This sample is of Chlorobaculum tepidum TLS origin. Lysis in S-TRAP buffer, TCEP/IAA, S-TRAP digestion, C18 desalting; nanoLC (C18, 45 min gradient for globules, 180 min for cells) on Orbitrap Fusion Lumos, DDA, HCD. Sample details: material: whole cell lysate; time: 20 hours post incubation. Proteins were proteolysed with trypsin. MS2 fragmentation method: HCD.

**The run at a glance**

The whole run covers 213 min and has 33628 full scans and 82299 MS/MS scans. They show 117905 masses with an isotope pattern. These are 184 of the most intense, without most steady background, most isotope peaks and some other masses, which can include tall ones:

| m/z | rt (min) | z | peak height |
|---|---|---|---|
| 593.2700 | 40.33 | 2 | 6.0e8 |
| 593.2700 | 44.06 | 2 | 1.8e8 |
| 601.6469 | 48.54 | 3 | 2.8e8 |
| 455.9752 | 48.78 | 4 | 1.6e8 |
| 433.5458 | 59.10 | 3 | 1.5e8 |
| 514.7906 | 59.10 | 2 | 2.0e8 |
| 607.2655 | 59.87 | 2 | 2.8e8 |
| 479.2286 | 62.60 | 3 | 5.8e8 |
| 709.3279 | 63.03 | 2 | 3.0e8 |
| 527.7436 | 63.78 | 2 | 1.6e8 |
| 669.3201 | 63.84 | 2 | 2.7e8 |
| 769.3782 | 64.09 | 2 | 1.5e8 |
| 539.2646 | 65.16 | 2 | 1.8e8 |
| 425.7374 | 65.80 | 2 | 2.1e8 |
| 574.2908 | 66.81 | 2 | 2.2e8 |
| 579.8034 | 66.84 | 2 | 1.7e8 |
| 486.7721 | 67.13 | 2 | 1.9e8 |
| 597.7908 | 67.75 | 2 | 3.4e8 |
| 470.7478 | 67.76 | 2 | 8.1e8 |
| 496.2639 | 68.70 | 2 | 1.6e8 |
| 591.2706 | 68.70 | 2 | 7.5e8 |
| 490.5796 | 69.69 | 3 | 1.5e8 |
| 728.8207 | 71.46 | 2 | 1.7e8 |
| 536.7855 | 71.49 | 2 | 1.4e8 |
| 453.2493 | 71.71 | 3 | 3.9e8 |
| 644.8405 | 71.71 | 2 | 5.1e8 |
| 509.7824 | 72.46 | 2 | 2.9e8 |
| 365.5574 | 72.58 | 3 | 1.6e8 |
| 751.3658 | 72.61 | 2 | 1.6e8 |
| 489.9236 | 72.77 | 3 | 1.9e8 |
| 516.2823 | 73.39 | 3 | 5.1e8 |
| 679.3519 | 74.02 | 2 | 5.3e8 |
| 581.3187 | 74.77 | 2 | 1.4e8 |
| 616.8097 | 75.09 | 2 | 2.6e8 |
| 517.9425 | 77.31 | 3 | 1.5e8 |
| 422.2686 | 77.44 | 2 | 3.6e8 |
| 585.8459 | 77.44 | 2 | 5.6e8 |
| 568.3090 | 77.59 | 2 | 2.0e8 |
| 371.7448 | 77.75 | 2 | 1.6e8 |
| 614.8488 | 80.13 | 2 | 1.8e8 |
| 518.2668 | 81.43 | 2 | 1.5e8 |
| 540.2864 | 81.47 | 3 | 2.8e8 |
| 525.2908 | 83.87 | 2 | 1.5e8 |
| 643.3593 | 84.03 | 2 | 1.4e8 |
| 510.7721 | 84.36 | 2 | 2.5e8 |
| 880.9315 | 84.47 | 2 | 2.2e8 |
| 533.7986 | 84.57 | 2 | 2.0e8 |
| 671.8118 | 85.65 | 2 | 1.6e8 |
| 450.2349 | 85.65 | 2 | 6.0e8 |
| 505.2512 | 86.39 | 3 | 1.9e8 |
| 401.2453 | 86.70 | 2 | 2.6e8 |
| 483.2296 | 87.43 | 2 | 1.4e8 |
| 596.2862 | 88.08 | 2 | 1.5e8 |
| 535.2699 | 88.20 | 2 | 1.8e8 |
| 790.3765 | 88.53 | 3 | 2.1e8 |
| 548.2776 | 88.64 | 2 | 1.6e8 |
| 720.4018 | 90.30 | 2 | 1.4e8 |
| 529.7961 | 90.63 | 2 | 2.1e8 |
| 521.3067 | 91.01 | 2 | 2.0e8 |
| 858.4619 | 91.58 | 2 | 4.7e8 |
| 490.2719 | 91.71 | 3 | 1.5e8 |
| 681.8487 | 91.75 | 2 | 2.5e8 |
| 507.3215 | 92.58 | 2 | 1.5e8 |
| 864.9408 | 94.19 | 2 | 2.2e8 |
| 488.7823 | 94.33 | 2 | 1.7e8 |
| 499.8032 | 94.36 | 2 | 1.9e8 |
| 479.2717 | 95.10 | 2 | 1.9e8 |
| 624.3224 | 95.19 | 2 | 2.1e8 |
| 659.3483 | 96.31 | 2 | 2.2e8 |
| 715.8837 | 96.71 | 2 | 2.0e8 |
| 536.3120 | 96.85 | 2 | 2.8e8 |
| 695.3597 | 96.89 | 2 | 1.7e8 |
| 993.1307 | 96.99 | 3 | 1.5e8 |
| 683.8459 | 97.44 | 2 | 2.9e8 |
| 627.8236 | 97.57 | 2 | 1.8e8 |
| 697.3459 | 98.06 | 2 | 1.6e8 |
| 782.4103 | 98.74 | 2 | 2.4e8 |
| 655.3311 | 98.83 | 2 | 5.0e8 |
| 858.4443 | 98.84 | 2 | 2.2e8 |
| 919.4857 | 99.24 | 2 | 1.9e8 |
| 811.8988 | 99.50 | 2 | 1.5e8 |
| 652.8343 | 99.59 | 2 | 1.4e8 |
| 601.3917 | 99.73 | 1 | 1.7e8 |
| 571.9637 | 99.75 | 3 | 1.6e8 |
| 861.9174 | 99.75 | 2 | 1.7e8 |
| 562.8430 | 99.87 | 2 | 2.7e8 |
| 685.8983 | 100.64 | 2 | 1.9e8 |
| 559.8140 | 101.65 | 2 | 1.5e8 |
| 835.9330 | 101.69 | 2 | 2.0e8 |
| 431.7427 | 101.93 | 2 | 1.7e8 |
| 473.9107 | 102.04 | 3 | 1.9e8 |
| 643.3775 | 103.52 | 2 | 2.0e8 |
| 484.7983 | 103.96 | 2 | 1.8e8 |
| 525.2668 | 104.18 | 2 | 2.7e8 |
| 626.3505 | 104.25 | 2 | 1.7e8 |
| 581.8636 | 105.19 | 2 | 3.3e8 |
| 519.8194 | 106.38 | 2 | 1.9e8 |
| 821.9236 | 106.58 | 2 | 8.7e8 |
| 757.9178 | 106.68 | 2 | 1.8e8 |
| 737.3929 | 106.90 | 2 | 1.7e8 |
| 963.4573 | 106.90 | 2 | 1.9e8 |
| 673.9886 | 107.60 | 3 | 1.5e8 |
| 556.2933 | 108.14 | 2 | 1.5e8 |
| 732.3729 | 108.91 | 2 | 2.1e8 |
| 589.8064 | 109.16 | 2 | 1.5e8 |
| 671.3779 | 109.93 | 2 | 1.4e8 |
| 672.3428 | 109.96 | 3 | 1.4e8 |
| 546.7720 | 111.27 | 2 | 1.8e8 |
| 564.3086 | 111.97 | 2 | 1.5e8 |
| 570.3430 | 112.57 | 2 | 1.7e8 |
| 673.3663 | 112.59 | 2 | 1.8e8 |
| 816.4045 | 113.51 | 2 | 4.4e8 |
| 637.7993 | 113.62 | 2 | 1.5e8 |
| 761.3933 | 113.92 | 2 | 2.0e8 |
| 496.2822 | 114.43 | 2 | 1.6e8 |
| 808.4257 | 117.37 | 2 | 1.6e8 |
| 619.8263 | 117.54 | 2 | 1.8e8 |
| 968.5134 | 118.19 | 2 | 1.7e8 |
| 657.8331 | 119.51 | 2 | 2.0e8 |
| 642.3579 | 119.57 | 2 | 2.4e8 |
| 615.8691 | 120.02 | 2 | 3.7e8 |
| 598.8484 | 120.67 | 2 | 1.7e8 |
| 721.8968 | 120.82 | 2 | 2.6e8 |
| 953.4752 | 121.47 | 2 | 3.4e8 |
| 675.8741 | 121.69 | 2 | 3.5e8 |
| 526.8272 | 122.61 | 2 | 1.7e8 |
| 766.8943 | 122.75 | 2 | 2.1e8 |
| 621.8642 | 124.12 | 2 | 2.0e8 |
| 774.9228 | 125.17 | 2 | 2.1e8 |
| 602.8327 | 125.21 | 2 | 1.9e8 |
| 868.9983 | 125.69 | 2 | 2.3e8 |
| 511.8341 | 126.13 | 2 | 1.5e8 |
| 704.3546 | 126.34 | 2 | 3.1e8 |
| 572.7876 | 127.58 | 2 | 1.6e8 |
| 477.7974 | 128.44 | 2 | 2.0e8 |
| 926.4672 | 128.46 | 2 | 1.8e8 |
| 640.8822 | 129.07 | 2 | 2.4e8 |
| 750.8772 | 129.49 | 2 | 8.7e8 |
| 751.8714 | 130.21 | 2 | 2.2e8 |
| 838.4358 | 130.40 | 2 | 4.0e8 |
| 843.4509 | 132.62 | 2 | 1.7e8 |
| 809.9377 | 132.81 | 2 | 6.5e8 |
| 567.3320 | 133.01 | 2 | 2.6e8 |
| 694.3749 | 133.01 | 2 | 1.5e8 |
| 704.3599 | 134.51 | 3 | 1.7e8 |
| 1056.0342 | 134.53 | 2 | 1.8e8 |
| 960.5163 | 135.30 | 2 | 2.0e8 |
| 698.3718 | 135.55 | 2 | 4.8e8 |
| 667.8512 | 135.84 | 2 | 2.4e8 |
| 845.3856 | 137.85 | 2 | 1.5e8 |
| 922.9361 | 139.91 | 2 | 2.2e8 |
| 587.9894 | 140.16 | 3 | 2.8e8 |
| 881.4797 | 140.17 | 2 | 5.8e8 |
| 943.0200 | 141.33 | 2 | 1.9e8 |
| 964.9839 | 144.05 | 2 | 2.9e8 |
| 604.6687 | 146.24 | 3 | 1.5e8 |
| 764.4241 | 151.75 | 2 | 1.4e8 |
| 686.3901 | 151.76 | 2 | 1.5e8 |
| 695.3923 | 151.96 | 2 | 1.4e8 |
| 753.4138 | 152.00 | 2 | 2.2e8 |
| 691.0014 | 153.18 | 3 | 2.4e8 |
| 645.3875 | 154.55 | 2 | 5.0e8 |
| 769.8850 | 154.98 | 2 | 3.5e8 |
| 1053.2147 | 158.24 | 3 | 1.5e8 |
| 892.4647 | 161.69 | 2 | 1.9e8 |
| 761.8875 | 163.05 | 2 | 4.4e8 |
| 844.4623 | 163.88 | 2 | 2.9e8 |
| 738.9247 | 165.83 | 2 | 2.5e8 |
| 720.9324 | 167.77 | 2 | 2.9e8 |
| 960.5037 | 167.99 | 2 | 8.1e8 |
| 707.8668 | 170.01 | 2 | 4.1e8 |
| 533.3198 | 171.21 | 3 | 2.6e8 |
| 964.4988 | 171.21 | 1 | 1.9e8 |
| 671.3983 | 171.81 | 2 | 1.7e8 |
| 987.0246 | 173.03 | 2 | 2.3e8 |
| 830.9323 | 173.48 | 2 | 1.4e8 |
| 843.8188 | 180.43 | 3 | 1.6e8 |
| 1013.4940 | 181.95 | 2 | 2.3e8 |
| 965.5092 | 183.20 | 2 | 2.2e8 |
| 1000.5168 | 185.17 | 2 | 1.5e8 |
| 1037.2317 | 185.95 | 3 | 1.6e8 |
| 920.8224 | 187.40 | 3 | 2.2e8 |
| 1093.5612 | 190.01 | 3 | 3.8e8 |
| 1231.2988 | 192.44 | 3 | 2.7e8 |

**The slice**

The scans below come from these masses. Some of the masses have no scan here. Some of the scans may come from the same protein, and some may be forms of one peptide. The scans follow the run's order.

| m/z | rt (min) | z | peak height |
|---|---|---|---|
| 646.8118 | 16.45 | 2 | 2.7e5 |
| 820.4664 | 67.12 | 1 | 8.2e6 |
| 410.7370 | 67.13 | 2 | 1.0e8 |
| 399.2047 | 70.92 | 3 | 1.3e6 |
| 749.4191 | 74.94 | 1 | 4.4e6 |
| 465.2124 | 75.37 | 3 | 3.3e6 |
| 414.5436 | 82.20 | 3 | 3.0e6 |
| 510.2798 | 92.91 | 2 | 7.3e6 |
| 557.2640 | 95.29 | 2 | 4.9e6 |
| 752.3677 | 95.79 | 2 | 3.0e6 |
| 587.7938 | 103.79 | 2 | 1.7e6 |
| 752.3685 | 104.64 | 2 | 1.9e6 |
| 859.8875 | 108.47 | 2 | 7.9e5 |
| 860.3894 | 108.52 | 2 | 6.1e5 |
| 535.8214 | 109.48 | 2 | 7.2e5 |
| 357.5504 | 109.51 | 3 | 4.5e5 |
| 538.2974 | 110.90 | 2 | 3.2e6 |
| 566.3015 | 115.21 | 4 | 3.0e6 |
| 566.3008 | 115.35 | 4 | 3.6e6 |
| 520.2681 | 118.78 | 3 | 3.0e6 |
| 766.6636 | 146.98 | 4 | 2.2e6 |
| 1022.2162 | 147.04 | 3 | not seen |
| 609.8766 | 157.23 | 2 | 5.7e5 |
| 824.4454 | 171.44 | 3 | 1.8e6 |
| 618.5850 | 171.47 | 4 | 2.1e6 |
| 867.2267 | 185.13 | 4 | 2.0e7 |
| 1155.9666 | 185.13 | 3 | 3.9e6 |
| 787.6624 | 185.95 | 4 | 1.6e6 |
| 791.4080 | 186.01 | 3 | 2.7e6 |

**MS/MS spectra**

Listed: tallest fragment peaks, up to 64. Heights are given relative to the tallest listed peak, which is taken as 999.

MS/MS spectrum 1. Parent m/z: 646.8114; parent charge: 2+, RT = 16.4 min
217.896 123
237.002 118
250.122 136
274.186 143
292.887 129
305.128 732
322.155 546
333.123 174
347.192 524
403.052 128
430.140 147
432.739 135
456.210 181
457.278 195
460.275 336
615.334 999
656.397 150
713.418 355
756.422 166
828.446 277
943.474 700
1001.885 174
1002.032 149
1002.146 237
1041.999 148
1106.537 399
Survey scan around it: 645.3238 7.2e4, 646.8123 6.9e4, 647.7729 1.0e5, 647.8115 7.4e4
ID: WYDDGPVIAEK, confident, 99%
Ion assignments: 943.474 y9; 322.155 a2; 347.192 y3; 1106.537 y10; 713.418 y7; 460.275 y4; 828.446 y8; 656.397 y6

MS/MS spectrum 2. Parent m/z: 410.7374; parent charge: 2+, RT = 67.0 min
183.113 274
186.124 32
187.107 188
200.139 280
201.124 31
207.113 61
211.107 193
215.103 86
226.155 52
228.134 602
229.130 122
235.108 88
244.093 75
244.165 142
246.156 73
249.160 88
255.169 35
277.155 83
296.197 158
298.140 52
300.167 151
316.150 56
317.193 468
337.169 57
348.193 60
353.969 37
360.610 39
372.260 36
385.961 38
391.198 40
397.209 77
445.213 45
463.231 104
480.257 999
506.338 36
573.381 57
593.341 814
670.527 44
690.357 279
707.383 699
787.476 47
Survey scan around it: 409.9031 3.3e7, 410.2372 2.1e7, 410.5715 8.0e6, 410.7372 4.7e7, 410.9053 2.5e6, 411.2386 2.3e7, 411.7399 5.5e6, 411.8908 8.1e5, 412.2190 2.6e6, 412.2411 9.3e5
ID: INIYAAR, confident, 99%
Ion assignments: 480.257 y4; 593.341 y5; 707.383 y6; 228.134 b2; 317.193 y3; 200.139 a2; 690.357 y6-NH3; 211.107 b2-NH3; 300.167 y3-NH3; 229.130 y2-NH3; 463.231 y4-NH3; 249.160 int. IY-CO; 235.108 int. YA; 277.155 int. IY; 246.156 y2; 207.113 int. YA-CO; 348.193 int. IYA; 391.198 int. NIY

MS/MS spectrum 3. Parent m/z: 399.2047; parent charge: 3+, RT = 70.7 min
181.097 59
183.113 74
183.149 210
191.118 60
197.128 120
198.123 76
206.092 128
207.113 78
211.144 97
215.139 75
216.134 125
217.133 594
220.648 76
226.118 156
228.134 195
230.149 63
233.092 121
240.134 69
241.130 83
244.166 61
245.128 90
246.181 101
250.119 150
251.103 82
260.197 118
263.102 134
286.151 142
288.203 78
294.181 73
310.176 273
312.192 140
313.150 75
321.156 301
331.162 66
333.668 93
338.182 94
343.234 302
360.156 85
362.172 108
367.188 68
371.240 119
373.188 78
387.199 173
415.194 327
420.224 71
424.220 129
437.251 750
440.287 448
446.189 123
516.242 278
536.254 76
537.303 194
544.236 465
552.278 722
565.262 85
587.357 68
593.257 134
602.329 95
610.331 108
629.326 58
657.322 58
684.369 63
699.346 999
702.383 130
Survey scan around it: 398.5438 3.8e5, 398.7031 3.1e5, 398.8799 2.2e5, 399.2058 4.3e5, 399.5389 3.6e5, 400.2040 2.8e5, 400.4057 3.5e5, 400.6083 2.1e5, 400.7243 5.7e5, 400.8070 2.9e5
ID: YDSKDFPPVK, fairly confident, 90%
Ion assignments: 440.287 y4; 343.234 y3; 516.242 b9-H2O^2; 702.383 y6; 246.181 y2; 251.103 a2; 220.648 y4^2; 294.181 y5^2; 587.357 y5; 684.369 y6-H2O

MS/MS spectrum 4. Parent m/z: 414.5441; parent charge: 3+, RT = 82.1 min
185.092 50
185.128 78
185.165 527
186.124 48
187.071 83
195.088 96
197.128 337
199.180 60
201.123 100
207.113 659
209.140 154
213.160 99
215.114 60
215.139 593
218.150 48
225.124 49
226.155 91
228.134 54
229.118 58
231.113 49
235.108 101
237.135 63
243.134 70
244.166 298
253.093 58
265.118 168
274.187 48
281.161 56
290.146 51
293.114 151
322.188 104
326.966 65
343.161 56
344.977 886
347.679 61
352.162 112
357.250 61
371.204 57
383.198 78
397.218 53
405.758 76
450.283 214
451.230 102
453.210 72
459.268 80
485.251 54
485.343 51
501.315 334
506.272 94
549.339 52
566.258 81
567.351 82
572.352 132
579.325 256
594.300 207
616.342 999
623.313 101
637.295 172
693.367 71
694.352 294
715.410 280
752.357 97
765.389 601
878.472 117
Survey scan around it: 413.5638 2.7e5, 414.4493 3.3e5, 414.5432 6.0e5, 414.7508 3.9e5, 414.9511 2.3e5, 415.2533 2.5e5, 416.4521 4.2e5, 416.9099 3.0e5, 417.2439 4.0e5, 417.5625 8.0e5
ID: AYEIADEFRK, confident, 99%
Ion assignments: 207.113 a2; 765.389 y6; 694.352 y5; 579.325 y4; 450.283 y3; 878.472 y7; 235.108 b2; 383.198 y6^2; 347.679 y5^2; 281.161 y4-H2O^2

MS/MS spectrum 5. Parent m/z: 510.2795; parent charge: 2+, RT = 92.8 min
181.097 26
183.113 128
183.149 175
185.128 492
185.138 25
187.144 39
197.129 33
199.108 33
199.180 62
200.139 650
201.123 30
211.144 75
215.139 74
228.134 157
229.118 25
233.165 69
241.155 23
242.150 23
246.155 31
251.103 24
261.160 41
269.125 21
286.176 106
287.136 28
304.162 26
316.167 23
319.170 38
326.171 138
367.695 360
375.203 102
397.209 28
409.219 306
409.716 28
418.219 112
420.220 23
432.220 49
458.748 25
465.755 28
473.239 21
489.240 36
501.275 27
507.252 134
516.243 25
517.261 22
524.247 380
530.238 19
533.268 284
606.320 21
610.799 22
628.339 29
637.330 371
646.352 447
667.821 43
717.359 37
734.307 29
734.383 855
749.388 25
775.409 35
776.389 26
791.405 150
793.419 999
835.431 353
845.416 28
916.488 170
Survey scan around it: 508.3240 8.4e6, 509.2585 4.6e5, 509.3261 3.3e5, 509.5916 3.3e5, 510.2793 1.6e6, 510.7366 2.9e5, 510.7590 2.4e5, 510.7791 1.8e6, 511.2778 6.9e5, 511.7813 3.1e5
ID: AITPLDYAR, confident, 99%
Ion assignments: 734.383 y6; 185.128 b2; 524.247 y4; 637.330 y5; 367.695 y6^2; 835.431 y7; 409.219 y3; 183.149 int. PL-CO; 326.171 int. PLD; 418.219 y7^2; 286.176 b3; 211.144 int. PL; 215.139 int. IT; 187.144 int. IT-CO; 319.170 y5^2; 717.359 y6-NH3; 199.108 int. TP; 197.129 int. IT-H2O; 246.155 y2; 201.123 int. LD-CO; 465.755 y8-H2O^2; 501.275 parent-H2O^2; 181.097 int. TP-H2O; 229.118 int. LD
Probable co-eluting peptide: NLFLTQER [z=2] - 228.134 b2; 304.162 y2; 375.203 b3; 432.220 y3; 533.268 y4; 646.352 y5; 793.419 y6

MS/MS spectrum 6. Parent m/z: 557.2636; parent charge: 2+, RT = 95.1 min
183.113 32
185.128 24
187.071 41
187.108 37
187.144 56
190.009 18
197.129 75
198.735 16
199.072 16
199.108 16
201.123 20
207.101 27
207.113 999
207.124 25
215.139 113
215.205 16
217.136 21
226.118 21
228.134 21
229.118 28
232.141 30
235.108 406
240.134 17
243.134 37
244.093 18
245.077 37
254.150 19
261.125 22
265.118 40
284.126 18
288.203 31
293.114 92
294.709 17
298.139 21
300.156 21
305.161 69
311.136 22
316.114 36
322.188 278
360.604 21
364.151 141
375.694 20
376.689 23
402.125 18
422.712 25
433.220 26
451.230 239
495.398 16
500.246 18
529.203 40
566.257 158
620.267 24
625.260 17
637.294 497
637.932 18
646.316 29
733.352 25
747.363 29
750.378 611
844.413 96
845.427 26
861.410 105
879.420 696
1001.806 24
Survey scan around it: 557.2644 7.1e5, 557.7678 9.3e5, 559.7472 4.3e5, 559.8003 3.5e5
Compared with scan 4, this peptide measures about 128.10 Da lighter. Recurring here: that scan's b2. Shifted by that mass: that scan's y3 to 322.188 (y2 here), y4 to 451.230 (y3 here), y5 to 566.257 (y4 here), y6 to 637.294 (y5 here), y7 to 750.378 (y6 here).
ID: AYEIADEFR, confident, 99%
Ion assignments: 207.113 a2; 879.420 y7; 750.378 y6; 637.294 y5; 235.108 b2; 322.188 y2; 451.230 y3; 566.257 y4; 364.151 b3; 215.139 int. EI-CO; 861.410 y7-H2O; 293.114 int. YE; 305.161 y2-NH3; 187.071 int. AD; 265.118 int. YE-CO; 243.134 int. EI; 245.077 int. DE; 316.114 int. ADE; 433.220 y3-H2O; 733.352 y6-NH3; 185.128 int. IA; 620.267 y5-NH3; 300.156 int. IAD; 375.694 y6^2

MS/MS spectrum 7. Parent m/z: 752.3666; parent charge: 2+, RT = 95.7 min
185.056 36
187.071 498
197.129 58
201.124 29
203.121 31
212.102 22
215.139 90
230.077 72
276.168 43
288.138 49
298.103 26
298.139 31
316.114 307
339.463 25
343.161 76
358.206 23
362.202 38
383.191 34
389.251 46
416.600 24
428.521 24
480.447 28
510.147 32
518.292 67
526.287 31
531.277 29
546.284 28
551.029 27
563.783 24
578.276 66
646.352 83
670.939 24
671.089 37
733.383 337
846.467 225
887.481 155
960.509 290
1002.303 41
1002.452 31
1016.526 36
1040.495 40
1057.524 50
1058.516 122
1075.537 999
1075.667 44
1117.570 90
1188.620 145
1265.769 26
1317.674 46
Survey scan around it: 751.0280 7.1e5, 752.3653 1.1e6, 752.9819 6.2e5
ID: GEEIN(+0.98)NLSQELTR, confident, 98%
Ion assignments: 1075.537 y9; 187.071 b2; 733.383 y6; 316.114 b3; 960.509 y8; 846.467 y7; 1188.620 y10; 1058.516 y9-NH3; 215.139 int. LT; 646.352 y5; 343.161 int. IN(+0.98)N; 230.077 int. N(+0.98)N; 518.292 y4; 197.129 int. LT-H2O; 1057.524 y9-H2O; 1317.674 y11; 389.251 y3; 276.168 y2; 201.124 int. LS; 298.103 b3-H2O

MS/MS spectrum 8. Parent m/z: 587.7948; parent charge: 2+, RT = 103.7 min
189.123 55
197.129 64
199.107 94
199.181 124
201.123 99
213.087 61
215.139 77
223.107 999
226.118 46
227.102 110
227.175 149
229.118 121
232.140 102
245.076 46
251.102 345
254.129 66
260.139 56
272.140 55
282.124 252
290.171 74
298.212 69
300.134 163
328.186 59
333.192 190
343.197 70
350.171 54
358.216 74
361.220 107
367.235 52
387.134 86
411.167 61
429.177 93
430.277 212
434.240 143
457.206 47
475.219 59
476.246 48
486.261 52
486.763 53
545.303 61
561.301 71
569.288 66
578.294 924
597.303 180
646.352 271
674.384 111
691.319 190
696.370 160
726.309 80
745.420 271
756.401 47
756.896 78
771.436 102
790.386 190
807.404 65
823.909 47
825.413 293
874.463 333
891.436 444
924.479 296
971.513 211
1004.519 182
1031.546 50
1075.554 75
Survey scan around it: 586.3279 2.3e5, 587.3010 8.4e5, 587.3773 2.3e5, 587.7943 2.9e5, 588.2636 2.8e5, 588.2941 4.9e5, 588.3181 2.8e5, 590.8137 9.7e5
ID: SYVEVYTWK, confident, 99%
Ion assignments: 223.107 a2; 251.102 b2; 924.479 y7; 825.413 y6; 333.192 y2; 597.303 y4; 696.370 y5; 434.240 y3; 807.404 y6-H2O; 328.186 int. VEV; 350.171 b3

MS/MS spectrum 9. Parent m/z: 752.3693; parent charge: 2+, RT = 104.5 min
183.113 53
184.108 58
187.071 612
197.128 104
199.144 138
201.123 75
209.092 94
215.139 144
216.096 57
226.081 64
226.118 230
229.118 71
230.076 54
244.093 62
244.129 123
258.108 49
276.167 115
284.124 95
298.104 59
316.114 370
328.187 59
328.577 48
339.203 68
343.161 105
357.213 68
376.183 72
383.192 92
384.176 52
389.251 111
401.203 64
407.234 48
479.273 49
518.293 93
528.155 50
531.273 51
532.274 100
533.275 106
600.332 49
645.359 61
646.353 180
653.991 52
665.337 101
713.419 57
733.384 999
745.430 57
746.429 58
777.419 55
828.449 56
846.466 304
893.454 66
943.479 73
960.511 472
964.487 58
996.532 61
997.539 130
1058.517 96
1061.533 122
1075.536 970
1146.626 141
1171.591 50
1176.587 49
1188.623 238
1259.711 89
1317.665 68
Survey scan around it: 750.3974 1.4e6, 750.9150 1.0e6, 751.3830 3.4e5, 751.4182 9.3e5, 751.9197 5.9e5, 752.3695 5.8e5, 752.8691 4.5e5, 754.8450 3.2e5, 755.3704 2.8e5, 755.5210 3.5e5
The same precursor as scan 7, but 9 min later. Shared peaks include scan 7's y4, y5, y6, y7, y8, y9, y10 and y11.
ID: GEEIN(+0.98)NLSQELTR, confident, 99%
Ion assignments: 733.384 y6; 1075.536 y9; 187.071 b2; 960.511 y8; 316.114 b3; 846.466 y7; 1188.623 y10; 646.353 y5; 215.139 int. LT; 276.167 y2; 389.251 y3; 343.161 int. IN(+0.98)N; 197.128 int. LT-H2O; 1058.517 y9-NH3; 518.293 y4; 201.123 int. LS; 943.479 y8-NH3; 229.118 int. IN(+0.98); 1317.665 y11; 298.104 b3-H2O; 216.096 int. SQ; 230.076 int. N(+0.98)N; 183.113 int. LS-H2O; 1171.591 y10-NH3; 258.108 int. QE

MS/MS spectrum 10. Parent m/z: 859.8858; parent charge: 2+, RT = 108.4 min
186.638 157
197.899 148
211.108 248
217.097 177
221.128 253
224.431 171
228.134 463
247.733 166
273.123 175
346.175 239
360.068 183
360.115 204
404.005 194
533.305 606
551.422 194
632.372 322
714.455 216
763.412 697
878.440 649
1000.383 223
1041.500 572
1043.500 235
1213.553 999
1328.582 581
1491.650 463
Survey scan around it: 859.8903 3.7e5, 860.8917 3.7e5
ID: INYDGDYDMVGITSR, confident, 99%
Ion assignments: 1213.553 y11; 763.412 y7; 878.440 y8; 533.305 y5; 1328.582 y12; 1041.500 y9; 228.134 b2; 1491.650 y13; 632.372 y6; 211.108 b2-NH3; 346.175 y3-NH3

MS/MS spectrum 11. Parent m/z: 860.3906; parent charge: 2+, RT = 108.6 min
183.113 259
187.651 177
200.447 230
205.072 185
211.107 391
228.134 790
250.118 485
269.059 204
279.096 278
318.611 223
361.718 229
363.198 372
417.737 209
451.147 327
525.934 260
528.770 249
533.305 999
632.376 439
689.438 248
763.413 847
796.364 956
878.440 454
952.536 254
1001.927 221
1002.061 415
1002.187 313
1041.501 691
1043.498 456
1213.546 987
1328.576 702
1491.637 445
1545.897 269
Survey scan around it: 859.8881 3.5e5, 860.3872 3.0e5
ID: INYDGDYDMVGITSR selected as M+1, confident, 99%
Ion assignments: 533.305 y5; 1213.546 y11; 763.413 y7; 228.134 b2; 1328.576 y12; 1041.501 y9; 878.440 y8; 1491.637 y13; 632.376 y6; 211.107 b2-NH3; 363.198 y3; 451.147 int. YDGD; 279.096 int. YD

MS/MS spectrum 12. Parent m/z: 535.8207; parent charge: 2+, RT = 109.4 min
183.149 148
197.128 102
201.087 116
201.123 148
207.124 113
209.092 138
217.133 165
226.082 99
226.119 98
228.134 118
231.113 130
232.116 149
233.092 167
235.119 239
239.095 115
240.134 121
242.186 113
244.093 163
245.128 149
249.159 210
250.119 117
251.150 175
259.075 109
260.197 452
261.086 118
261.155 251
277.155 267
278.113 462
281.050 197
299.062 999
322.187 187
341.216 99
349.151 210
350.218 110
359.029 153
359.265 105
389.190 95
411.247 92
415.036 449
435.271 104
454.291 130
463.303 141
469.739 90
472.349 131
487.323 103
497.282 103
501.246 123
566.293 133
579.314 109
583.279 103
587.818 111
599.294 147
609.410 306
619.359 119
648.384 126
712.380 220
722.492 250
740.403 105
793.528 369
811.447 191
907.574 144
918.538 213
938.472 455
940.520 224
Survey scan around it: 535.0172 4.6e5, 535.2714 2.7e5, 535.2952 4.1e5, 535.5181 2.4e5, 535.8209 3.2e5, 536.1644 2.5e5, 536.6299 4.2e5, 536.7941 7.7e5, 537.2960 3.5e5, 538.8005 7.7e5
ID: YNALHLVIK, confident, 99%
Ion assignments: 278.113 b2; 260.197 y2; 793.528 y7; 609.410 y5; 722.492 y6; 712.380 b6; 349.151 b3; 811.447 b7; 322.187 int. ALH; 599.294 b5; 907.574 y8; 463.303 int. LHLV; 472.349 y4; 454.291 y8^2; 261.086 b2-NH3; 250.119 a2; 242.186 y2-H2O; 350.218 int. HLV; 359.265 y3; 435.271 int. ALHL

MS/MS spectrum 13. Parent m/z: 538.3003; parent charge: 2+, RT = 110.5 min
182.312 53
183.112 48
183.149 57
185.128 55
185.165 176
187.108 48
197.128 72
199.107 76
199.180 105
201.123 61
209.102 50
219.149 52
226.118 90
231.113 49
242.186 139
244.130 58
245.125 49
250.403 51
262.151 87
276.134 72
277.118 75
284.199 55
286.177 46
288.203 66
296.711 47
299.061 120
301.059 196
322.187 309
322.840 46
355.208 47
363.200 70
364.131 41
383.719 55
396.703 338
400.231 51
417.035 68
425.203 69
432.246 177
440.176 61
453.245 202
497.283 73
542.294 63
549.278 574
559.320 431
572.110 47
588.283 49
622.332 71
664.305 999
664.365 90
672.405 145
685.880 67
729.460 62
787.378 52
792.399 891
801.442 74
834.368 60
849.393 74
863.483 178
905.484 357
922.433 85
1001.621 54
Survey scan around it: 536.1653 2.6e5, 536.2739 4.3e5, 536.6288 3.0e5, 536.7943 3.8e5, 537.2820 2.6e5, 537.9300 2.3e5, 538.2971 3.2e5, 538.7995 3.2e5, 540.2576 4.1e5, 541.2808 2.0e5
ID: GIIKDWTSR, confident, 99%
Ion assignments: 664.305 y5; 792.399 y6; 549.278 y4; 905.484 y7; 396.703 y6^2; 453.245 y7^2; 242.186 int. IK; 262.151 y2; 363.200 y3; 244.130 int. KD; 284.199 b3; 245.125 y2-NH3

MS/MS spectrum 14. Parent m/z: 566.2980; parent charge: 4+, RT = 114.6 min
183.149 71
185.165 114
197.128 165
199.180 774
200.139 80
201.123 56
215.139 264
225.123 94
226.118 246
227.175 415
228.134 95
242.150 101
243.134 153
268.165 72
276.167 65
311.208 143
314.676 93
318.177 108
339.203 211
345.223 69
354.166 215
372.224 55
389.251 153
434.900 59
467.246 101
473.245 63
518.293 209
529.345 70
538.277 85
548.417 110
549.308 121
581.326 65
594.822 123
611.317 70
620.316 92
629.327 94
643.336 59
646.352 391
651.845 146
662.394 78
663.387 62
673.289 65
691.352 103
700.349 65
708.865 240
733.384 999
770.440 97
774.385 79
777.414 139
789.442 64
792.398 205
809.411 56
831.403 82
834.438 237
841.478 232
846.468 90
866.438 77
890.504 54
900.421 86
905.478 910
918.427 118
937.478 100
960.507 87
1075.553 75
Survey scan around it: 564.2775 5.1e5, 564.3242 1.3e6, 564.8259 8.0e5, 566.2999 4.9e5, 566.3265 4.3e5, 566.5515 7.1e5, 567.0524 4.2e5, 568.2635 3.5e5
Compared with scan 9, the neutral mass is about 758.44 Da heavier. Shared peaks include scan 9's y2, y3, y4, y5, y6, y7 and y8.
ID: PGAIVGHKGEEINNLSQELTR, fairly confident, 90%
Ion assignments: 733.384 y6; 646.352 y5; 226.118 b3; 708.865 b14^2; 339.203 b4; 518.293 y4; 389.251 y3; 651.845 b13^2; 311.208 a4; 594.822 b12^2; 242.150 int. GAI; 937.478 b18^2; 629.327 y5-NH3; 314.676 y5-H2O^2; 846.468 y7; 960.507 y8; 538.277 b11^2; 1075.553 b11; 700.349 b14-NH3^2; 276.167 y2; 434.900 b13^3; 643.336 b13-NH3^2; 372.224 y3-NH3

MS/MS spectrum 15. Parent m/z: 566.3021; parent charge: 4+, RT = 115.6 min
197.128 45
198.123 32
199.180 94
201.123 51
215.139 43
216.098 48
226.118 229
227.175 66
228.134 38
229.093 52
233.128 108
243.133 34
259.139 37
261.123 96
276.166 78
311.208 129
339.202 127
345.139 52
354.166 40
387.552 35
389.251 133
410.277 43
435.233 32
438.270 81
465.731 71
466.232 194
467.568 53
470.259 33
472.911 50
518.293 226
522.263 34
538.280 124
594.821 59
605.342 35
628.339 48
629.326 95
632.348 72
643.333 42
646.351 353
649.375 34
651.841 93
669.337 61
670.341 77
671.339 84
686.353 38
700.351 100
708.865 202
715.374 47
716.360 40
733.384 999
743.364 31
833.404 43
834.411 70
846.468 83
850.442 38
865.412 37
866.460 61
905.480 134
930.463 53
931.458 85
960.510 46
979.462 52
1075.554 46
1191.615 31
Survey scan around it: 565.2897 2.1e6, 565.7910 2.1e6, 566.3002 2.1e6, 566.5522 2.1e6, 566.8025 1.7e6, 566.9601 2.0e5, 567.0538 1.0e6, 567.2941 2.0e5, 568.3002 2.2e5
Same precursor as scan 14. Shared peaks include scan 14's b14^2, y2, y3, y4, y5, y6, y7 and y8.
ID: PGAIVGHKGEEINNLSQELTR, confident, 99%
Ion assignments: 733.384 y6; 646.351 y5; 226.118 b3; 518.293 y4; 708.865 b14^2; 389.251 y3; 311.208 a4; 339.202 b4; 538.280 b11^2; 700.351 b14-NH3^2; 629.326 y5-NH3; 651.841 b13^2; 846.468 y7; 438.270 b5; 276.166 y2; 632.348 b7; 594.821 b12^2; 345.139 int. SQE; 229.093 int. NN; 201.123 int. LS; 472.911 b14^3; 216.098 int. SQ; 628.339 y5-H2O; 715.374 y6-H2O; 1075.554 b11; 960.510 y8; 197.128 int. LT-H2O; 410.277 a5; 215.139 int. LT; 643.333 b13-NH3^2; 716.360 y6-NH3; 228.134 int. IN; 259.139 y2-NH3; 243.133 int. EI; 198.123 a3; 743.364 y13-NH3^2

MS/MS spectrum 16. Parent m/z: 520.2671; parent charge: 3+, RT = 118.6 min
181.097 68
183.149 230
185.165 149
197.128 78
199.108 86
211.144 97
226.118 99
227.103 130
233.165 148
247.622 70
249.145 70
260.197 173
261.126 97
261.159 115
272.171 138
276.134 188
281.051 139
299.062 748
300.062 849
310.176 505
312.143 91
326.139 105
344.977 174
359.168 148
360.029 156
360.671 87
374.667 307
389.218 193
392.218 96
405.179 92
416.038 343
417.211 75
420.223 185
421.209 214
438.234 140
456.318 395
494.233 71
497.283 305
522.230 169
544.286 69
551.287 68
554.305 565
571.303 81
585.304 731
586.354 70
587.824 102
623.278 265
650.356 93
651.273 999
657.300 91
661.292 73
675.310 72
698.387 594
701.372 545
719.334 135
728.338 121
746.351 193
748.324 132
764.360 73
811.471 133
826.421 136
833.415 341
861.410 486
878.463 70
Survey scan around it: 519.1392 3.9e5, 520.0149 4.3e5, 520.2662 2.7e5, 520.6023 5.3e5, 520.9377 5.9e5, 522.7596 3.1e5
ID: SDRYEPLLFQYK, confident, 99%
Ion assignments: 651.273 b5; 585.304 y4; 698.387 y5; 310.176 y2; 861.410 b7; 833.415 a7; 374.667 b6^2; 623.278 a5; 421.209 y3-NH3; 389.218 int. LFQ; 420.223 y3-H2O; 522.230 b4; 359.168 b3; 438.234 y3; 811.471 y6; 748.324 b6; 326.139 b5^2; 494.233 a4

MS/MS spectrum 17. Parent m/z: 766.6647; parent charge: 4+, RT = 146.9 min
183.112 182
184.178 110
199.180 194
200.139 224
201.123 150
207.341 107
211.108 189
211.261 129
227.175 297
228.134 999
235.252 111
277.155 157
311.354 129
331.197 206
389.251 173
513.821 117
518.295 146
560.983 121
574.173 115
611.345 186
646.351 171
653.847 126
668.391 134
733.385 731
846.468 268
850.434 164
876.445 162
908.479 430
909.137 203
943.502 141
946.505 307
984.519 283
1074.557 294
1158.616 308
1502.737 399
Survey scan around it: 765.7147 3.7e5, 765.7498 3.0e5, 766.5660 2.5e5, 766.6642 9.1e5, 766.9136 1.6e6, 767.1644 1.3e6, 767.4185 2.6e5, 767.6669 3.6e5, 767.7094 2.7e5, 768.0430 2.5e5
Against scan 15, this peptide measures about 801.45 Da heavier. Recurring here: scan 15's y3, y4, y6 and y7.
ID: INIYAARPGAIVGHKGEEINNLSQELTR, fairly confident, 90%
Ion assignments: 228.134 b2; 733.385 y6; 908.479 y25^3; 1502.737 y13; 1074.557 y9; 846.468 y7; 200.139 a2; 211.108 b2-NH3; 183.112 int. LS-H2O; 389.251 y3; 646.351 b6; 277.155 int. IY; 201.123 int. LS; 518.295 y4

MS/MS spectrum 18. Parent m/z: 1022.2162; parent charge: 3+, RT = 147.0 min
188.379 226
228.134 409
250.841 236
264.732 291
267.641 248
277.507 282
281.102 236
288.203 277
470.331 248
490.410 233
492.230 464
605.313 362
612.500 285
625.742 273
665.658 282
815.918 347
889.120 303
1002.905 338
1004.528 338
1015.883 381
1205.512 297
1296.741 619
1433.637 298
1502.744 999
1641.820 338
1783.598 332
ID: INIYAARPGAIVGHKGEEINNLSQELTR selected as M+1, tentative, 60%; none of these, tentative, 40%
Ion assignments: 1502.744 y13; 1296.741 b13; 228.134 b2; 1015.883 parent-H2O^3; 815.918 y14^2

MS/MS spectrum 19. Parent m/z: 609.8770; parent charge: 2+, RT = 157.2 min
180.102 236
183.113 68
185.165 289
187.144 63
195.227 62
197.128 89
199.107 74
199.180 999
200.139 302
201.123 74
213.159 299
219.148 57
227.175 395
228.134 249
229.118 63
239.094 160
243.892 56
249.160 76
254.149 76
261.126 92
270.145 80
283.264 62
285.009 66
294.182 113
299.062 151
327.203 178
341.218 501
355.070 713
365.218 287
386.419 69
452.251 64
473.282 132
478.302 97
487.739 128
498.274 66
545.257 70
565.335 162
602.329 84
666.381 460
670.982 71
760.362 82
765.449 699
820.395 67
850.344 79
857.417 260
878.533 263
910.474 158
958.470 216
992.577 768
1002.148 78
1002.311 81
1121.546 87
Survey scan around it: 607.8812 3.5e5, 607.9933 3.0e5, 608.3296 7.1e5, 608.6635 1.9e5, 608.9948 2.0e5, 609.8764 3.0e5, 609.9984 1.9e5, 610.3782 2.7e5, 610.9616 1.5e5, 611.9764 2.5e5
ID: LINLVTSIAFK, confident, 99%
Ion assignments: 199.180 a2; 992.577 y9; 765.449 y7; 341.218 b3; 666.381 y6; 227.175 b2; 200.139 int. IN-CO; 213.159 int. LV; 185.165 int. LV-CO; 365.218 y3; 878.533 y8; 228.134 int. IN; 327.203 int. NLV; 565.335 y5; 294.182 y2; 478.302 y4; 201.123 int. VT; 183.113 int. VT-H2O
Probable co-eluting peptide: IM(+15.99)TPFDFFGK [z=2] - 261.126 b2; 498.274 y4; 760.362 y6; 857.417 y7; 958.470 y8

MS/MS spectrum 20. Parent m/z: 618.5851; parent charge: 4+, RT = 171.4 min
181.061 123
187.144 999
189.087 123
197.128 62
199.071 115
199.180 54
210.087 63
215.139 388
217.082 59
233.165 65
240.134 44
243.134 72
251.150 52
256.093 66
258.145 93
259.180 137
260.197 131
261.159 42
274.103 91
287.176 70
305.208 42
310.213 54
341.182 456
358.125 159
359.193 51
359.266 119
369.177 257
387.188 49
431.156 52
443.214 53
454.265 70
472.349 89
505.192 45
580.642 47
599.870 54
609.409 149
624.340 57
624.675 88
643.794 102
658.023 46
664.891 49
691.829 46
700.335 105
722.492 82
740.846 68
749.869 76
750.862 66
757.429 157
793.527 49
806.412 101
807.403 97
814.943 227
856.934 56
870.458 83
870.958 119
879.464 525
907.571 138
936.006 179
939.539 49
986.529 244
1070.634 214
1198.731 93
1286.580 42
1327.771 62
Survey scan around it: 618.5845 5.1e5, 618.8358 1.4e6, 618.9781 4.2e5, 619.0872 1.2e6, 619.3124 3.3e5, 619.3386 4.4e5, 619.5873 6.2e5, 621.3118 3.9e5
Compared with scan 12, the neutral mass is about 1400.68 Da heavier. Shared peaks include scan 12's y2, y3, y4, y5, y6, y7 and y8.
ID: ESGLITIEDWEKYNALHLVIK, confident, 99%
Ion assignments: 187.144 int. IT-CO; 879.464 y14^2; 215.139 int. IT; 369.177 b4-H2O; 986.529 y16^2; 814.943 y13^2; 1070.634 y9; 936.006 y15^2; 757.429 y12^2; 609.409 y5; 907.571 y8; 260.197 y2; 189.087 a2; 359.266 y3; 870.958 y14-NH3^2; 199.071 b2-H2O; 1198.731 y10; 258.145 int. EK; 274.103 b3; 472.349 y4; 624.675 y15^3 M+1; 870.458 y14-H2O^2; 722.492 y6; 243.134 int. IE; 256.093 b3-H2O; 197.128 int. IT-H2O; 1327.771 y11; 217.082 b2; 624.340 y15^3; 599.870 y10^2; 251.150 int. LH; 431.156 int. EDW; 359.193 a4; 387.188 b4; 793.527 y7; 658.023 y16^3; 240.134 int. EK-H2O; 305.208 y5^2

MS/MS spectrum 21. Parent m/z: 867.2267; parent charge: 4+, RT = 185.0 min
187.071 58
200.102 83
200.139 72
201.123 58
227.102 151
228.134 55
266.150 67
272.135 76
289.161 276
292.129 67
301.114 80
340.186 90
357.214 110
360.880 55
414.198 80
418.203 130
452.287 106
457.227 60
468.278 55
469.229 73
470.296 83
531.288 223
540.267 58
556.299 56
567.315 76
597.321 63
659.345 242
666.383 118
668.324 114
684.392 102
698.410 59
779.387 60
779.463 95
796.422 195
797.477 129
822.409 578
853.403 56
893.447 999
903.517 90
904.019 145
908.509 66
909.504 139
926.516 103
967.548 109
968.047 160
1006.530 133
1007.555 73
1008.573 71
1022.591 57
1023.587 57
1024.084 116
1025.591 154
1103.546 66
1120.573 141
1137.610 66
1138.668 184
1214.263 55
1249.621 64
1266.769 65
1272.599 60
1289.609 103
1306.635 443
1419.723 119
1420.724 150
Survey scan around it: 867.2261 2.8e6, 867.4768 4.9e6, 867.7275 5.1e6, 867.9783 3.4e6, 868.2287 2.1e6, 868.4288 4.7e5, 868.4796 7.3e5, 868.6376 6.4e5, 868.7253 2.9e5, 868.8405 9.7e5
ID: EVKIDVIEVIKPEIEAQLIGENIAYQLENR, confident, 99%
Ion assignments: 893.447 y7; 822.409 y6; 1306.635 y11; 289.161 y2; 659.345 y5; 531.288 y4; 1138.668 b10; 968.047 b17^2 M+1; 1025.591 b9; 227.102 int. PE; 1420.724 y12 M+1; 904.019 b16^2 M+1; 1120.573 y9; 1006.530 y8; 418.203 y3; 797.477 b7; 1419.723 y12; 666.383 b6-H2O; 1024.084 b18^2; 668.324 int. PEIEAQ; 357.214 b3; 967.548 b17^2; 452.287 b4-H2O; 926.516 b8; 1289.609 y11-NH3; 684.392 b6; 779.463 b7-H2O; 340.186 b3-NH3; 903.517 b16^2; 470.296 b4; 200.102 int. AQ; 414.198 int. IGEN; 301.114 int. GEN; 272.135 y2-NH3; 567.315 b5-H2O; 469.229 int. PEIE; 200.139 int. NI-CO; 292.129 int. YQ; 266.150 y4^2; 1103.546 y9-NH3; 908.509 b8-H2O; 1266.769 b11; 1249.621 y10; 457.227 int. DVIE; 187.071 int. GE; 540.267 int. PEIEA; 201.123 a2; 228.134 int. NI; 468.278 int. IKPE

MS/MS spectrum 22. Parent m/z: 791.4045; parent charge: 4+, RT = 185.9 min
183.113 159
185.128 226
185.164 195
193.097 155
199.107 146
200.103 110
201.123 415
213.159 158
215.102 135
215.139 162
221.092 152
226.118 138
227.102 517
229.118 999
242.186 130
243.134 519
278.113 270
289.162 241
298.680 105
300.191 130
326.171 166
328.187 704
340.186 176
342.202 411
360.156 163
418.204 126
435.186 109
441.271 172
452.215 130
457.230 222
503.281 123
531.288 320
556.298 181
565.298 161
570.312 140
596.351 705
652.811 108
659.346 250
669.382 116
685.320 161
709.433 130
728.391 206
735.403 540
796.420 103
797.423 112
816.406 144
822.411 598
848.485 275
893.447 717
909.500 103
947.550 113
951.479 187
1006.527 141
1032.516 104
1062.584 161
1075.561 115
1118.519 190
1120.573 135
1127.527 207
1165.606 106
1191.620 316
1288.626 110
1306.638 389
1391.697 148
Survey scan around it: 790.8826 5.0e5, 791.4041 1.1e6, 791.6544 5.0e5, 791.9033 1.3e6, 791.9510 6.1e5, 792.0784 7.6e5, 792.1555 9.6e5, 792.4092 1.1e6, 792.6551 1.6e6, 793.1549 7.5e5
Compared with scan 21, the neutral mass is about 303.29 Da lighter. Shared peaks include that scan's y3, y4, y5, y6, y7, y8, y9 and y11.
ID: IDVIEVIKPEIEAQLIGENIAYQLENR with an iron(III) ion in place of three protons (+52.911 Da); the site is not settled, fairly confident, 90%
Ion assignments: 229.118 b2; 893.447 y7; 328.187 b3; 822.411 y6; 201.123 a2; 342.202 int. VIE; 1306.638 y11; 531.288 y4; 659.346 y5; 289.162 y2; 457.230 int. DVIE; 441.271 b4; 1006.527 y8; 570.312 b5; 1120.573 y9; 300.191 a3; 418.204 y3; 669.382 b6; 1288.626 y11-H2O

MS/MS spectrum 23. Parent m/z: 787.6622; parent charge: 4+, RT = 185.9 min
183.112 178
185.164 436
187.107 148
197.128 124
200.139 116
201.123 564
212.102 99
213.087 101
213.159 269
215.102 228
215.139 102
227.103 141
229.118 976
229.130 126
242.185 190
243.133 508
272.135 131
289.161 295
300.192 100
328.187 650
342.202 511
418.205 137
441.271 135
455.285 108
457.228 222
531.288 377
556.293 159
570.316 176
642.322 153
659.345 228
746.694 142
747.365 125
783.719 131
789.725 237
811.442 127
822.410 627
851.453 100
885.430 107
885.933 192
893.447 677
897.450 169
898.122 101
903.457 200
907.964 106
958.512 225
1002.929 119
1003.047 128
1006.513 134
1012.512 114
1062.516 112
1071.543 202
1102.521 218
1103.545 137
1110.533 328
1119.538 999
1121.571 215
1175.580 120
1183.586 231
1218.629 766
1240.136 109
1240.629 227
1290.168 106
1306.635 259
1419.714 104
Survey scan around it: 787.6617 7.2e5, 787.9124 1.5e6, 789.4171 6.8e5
Relative to scan 22, this peptide measures about 14.97 Da lighter. The peaks in common include that scan's b5, y2, y3, y4, y5, y6, y7 and y11.
ID: IDVIEVIKPEIEAQLIGENIAYQLENR plus a calcium ion in place of two protons (+37.947 Da), site not determined, fairly confident, 90%
Ion assignments: 1119.538 y19^2; 229.118 b2; 893.447 y7; 328.187 b3; 822.410 y6; 201.123 a2; 342.202 int. VIE; 243.133 int. IE; 185.164 int. VI-CO; 531.288 y4; 1110.533 y19-H2O^2; 289.161 y2; 213.159 int. VI; 1306.635 y11; 1183.586 y20^2; 215.102 int. DV; 659.345 y5; 1240.629 y21^2 M+1; 457.228 int. DVIE; 1071.543 b19^2; 242.185 int. IK; 570.316 b5; 642.322 y5-NH3; 187.107 int. DV-CO; 418.205 y3; 1103.545 y9-NH3; 441.271 b4; 272.135 y2-NH3; 1240.136 y21^2; 455.285 int. IEVI; 1419.714 y12; 215.139 int. IE-CO; 300.192 a3

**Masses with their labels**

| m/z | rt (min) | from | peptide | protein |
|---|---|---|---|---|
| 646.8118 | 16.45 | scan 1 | WYDDGPVIAEK | rpsC |
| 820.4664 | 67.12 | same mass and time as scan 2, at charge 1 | INIYAAR | rpsC |
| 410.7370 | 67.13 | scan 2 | INIYAAR | rpsC |
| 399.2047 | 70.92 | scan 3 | YDSKDFPPVK | bchQ |
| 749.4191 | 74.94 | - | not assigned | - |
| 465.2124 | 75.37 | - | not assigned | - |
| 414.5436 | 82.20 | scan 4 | AYEIADEFRK | bchQ |
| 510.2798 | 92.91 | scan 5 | AITPLDYAR | bchQ |
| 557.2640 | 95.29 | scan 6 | AYEIADEFR | bchQ |
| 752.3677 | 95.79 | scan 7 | GEEIN(+0.98)NLSQELTR | rpsC |
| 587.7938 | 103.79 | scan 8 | SYVEVYTWK | bchQ |
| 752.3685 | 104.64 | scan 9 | GEEIN(+0.98)NLSQELTR | rpsC |
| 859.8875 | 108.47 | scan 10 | INYDGDYDMVGITSR | bchQ |
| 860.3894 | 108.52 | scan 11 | INYDGDYDMVGITSR selected as M+1 | bchQ |
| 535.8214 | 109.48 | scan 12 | YNALHLVIK | bchQ |
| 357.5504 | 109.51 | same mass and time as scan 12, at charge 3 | YNALHLVIK | bchQ |
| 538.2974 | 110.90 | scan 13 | GIIKDWTSR | rpsC |
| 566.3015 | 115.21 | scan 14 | PGAIVGHKGEEINNLSQELTR | rpsC |
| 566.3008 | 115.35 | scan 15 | PGAIVGHKGEEINNLSQELTR | rpsC |
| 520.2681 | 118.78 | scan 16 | SDRYEPLLFQYK | bchQ |
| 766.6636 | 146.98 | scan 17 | INIYAARPGAIVGHKGEEINNLSQELTR | rpsC |
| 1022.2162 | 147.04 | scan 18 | INIYAARPGAIVGHKGEEINNLSQELTR selected as M+1 (uncertain) | rpsC, if the peptide is right |
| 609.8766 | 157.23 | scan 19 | LINLVTSIAFK | bchQ |
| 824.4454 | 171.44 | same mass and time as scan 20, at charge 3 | ESGLITIEDWEKYNALHLVIK | bchQ |
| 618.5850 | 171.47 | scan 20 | ESGLITIEDWEKYNALHLVIK | bchQ |
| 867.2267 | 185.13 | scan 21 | EVKIDVIEVIKPEIEAQLIGENIAYQLENR | rpsC |
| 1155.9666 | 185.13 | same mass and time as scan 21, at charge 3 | EVKIDVIEVIKPEIEAQLIGENIAYQLENR | rpsC |
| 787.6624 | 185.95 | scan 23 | IDVIEVIKPEIEAQLIGENIAYQLENR, carrying a calcium ion in place of two protons (+37.947 Da) at an undetermined site | rpsC |
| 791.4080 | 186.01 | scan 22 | IDVIEVIKPEIEAQLIGENIAYQLENR with an iron(III) ion in place of three protons (+52.911 Da); the site is not settled | rpsC |

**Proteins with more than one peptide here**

- Scans 1, 2, 7, 9, 13, 14, 15, 17, 21, 22 and 23: 8 peptides of Small ribosomal subunit protein uS3 (rpsC, Q8KAH8). These scans cover residues 13-32, 68-95 and 100-129 of its 253 residues. Scan 18 may belong here too.
- Scans 3, 4, 5, 6, 8, 10, 11, 12, 16, 19 and 20: 10 peptides of Bacteriochlorophyllide d C-8(2)-methyltransferase (bchQ, Q8KBK9). These scans cover residues 39-53, 60-69, 120-138, 354-386, 390-398 and 411-421 of its 451 residues.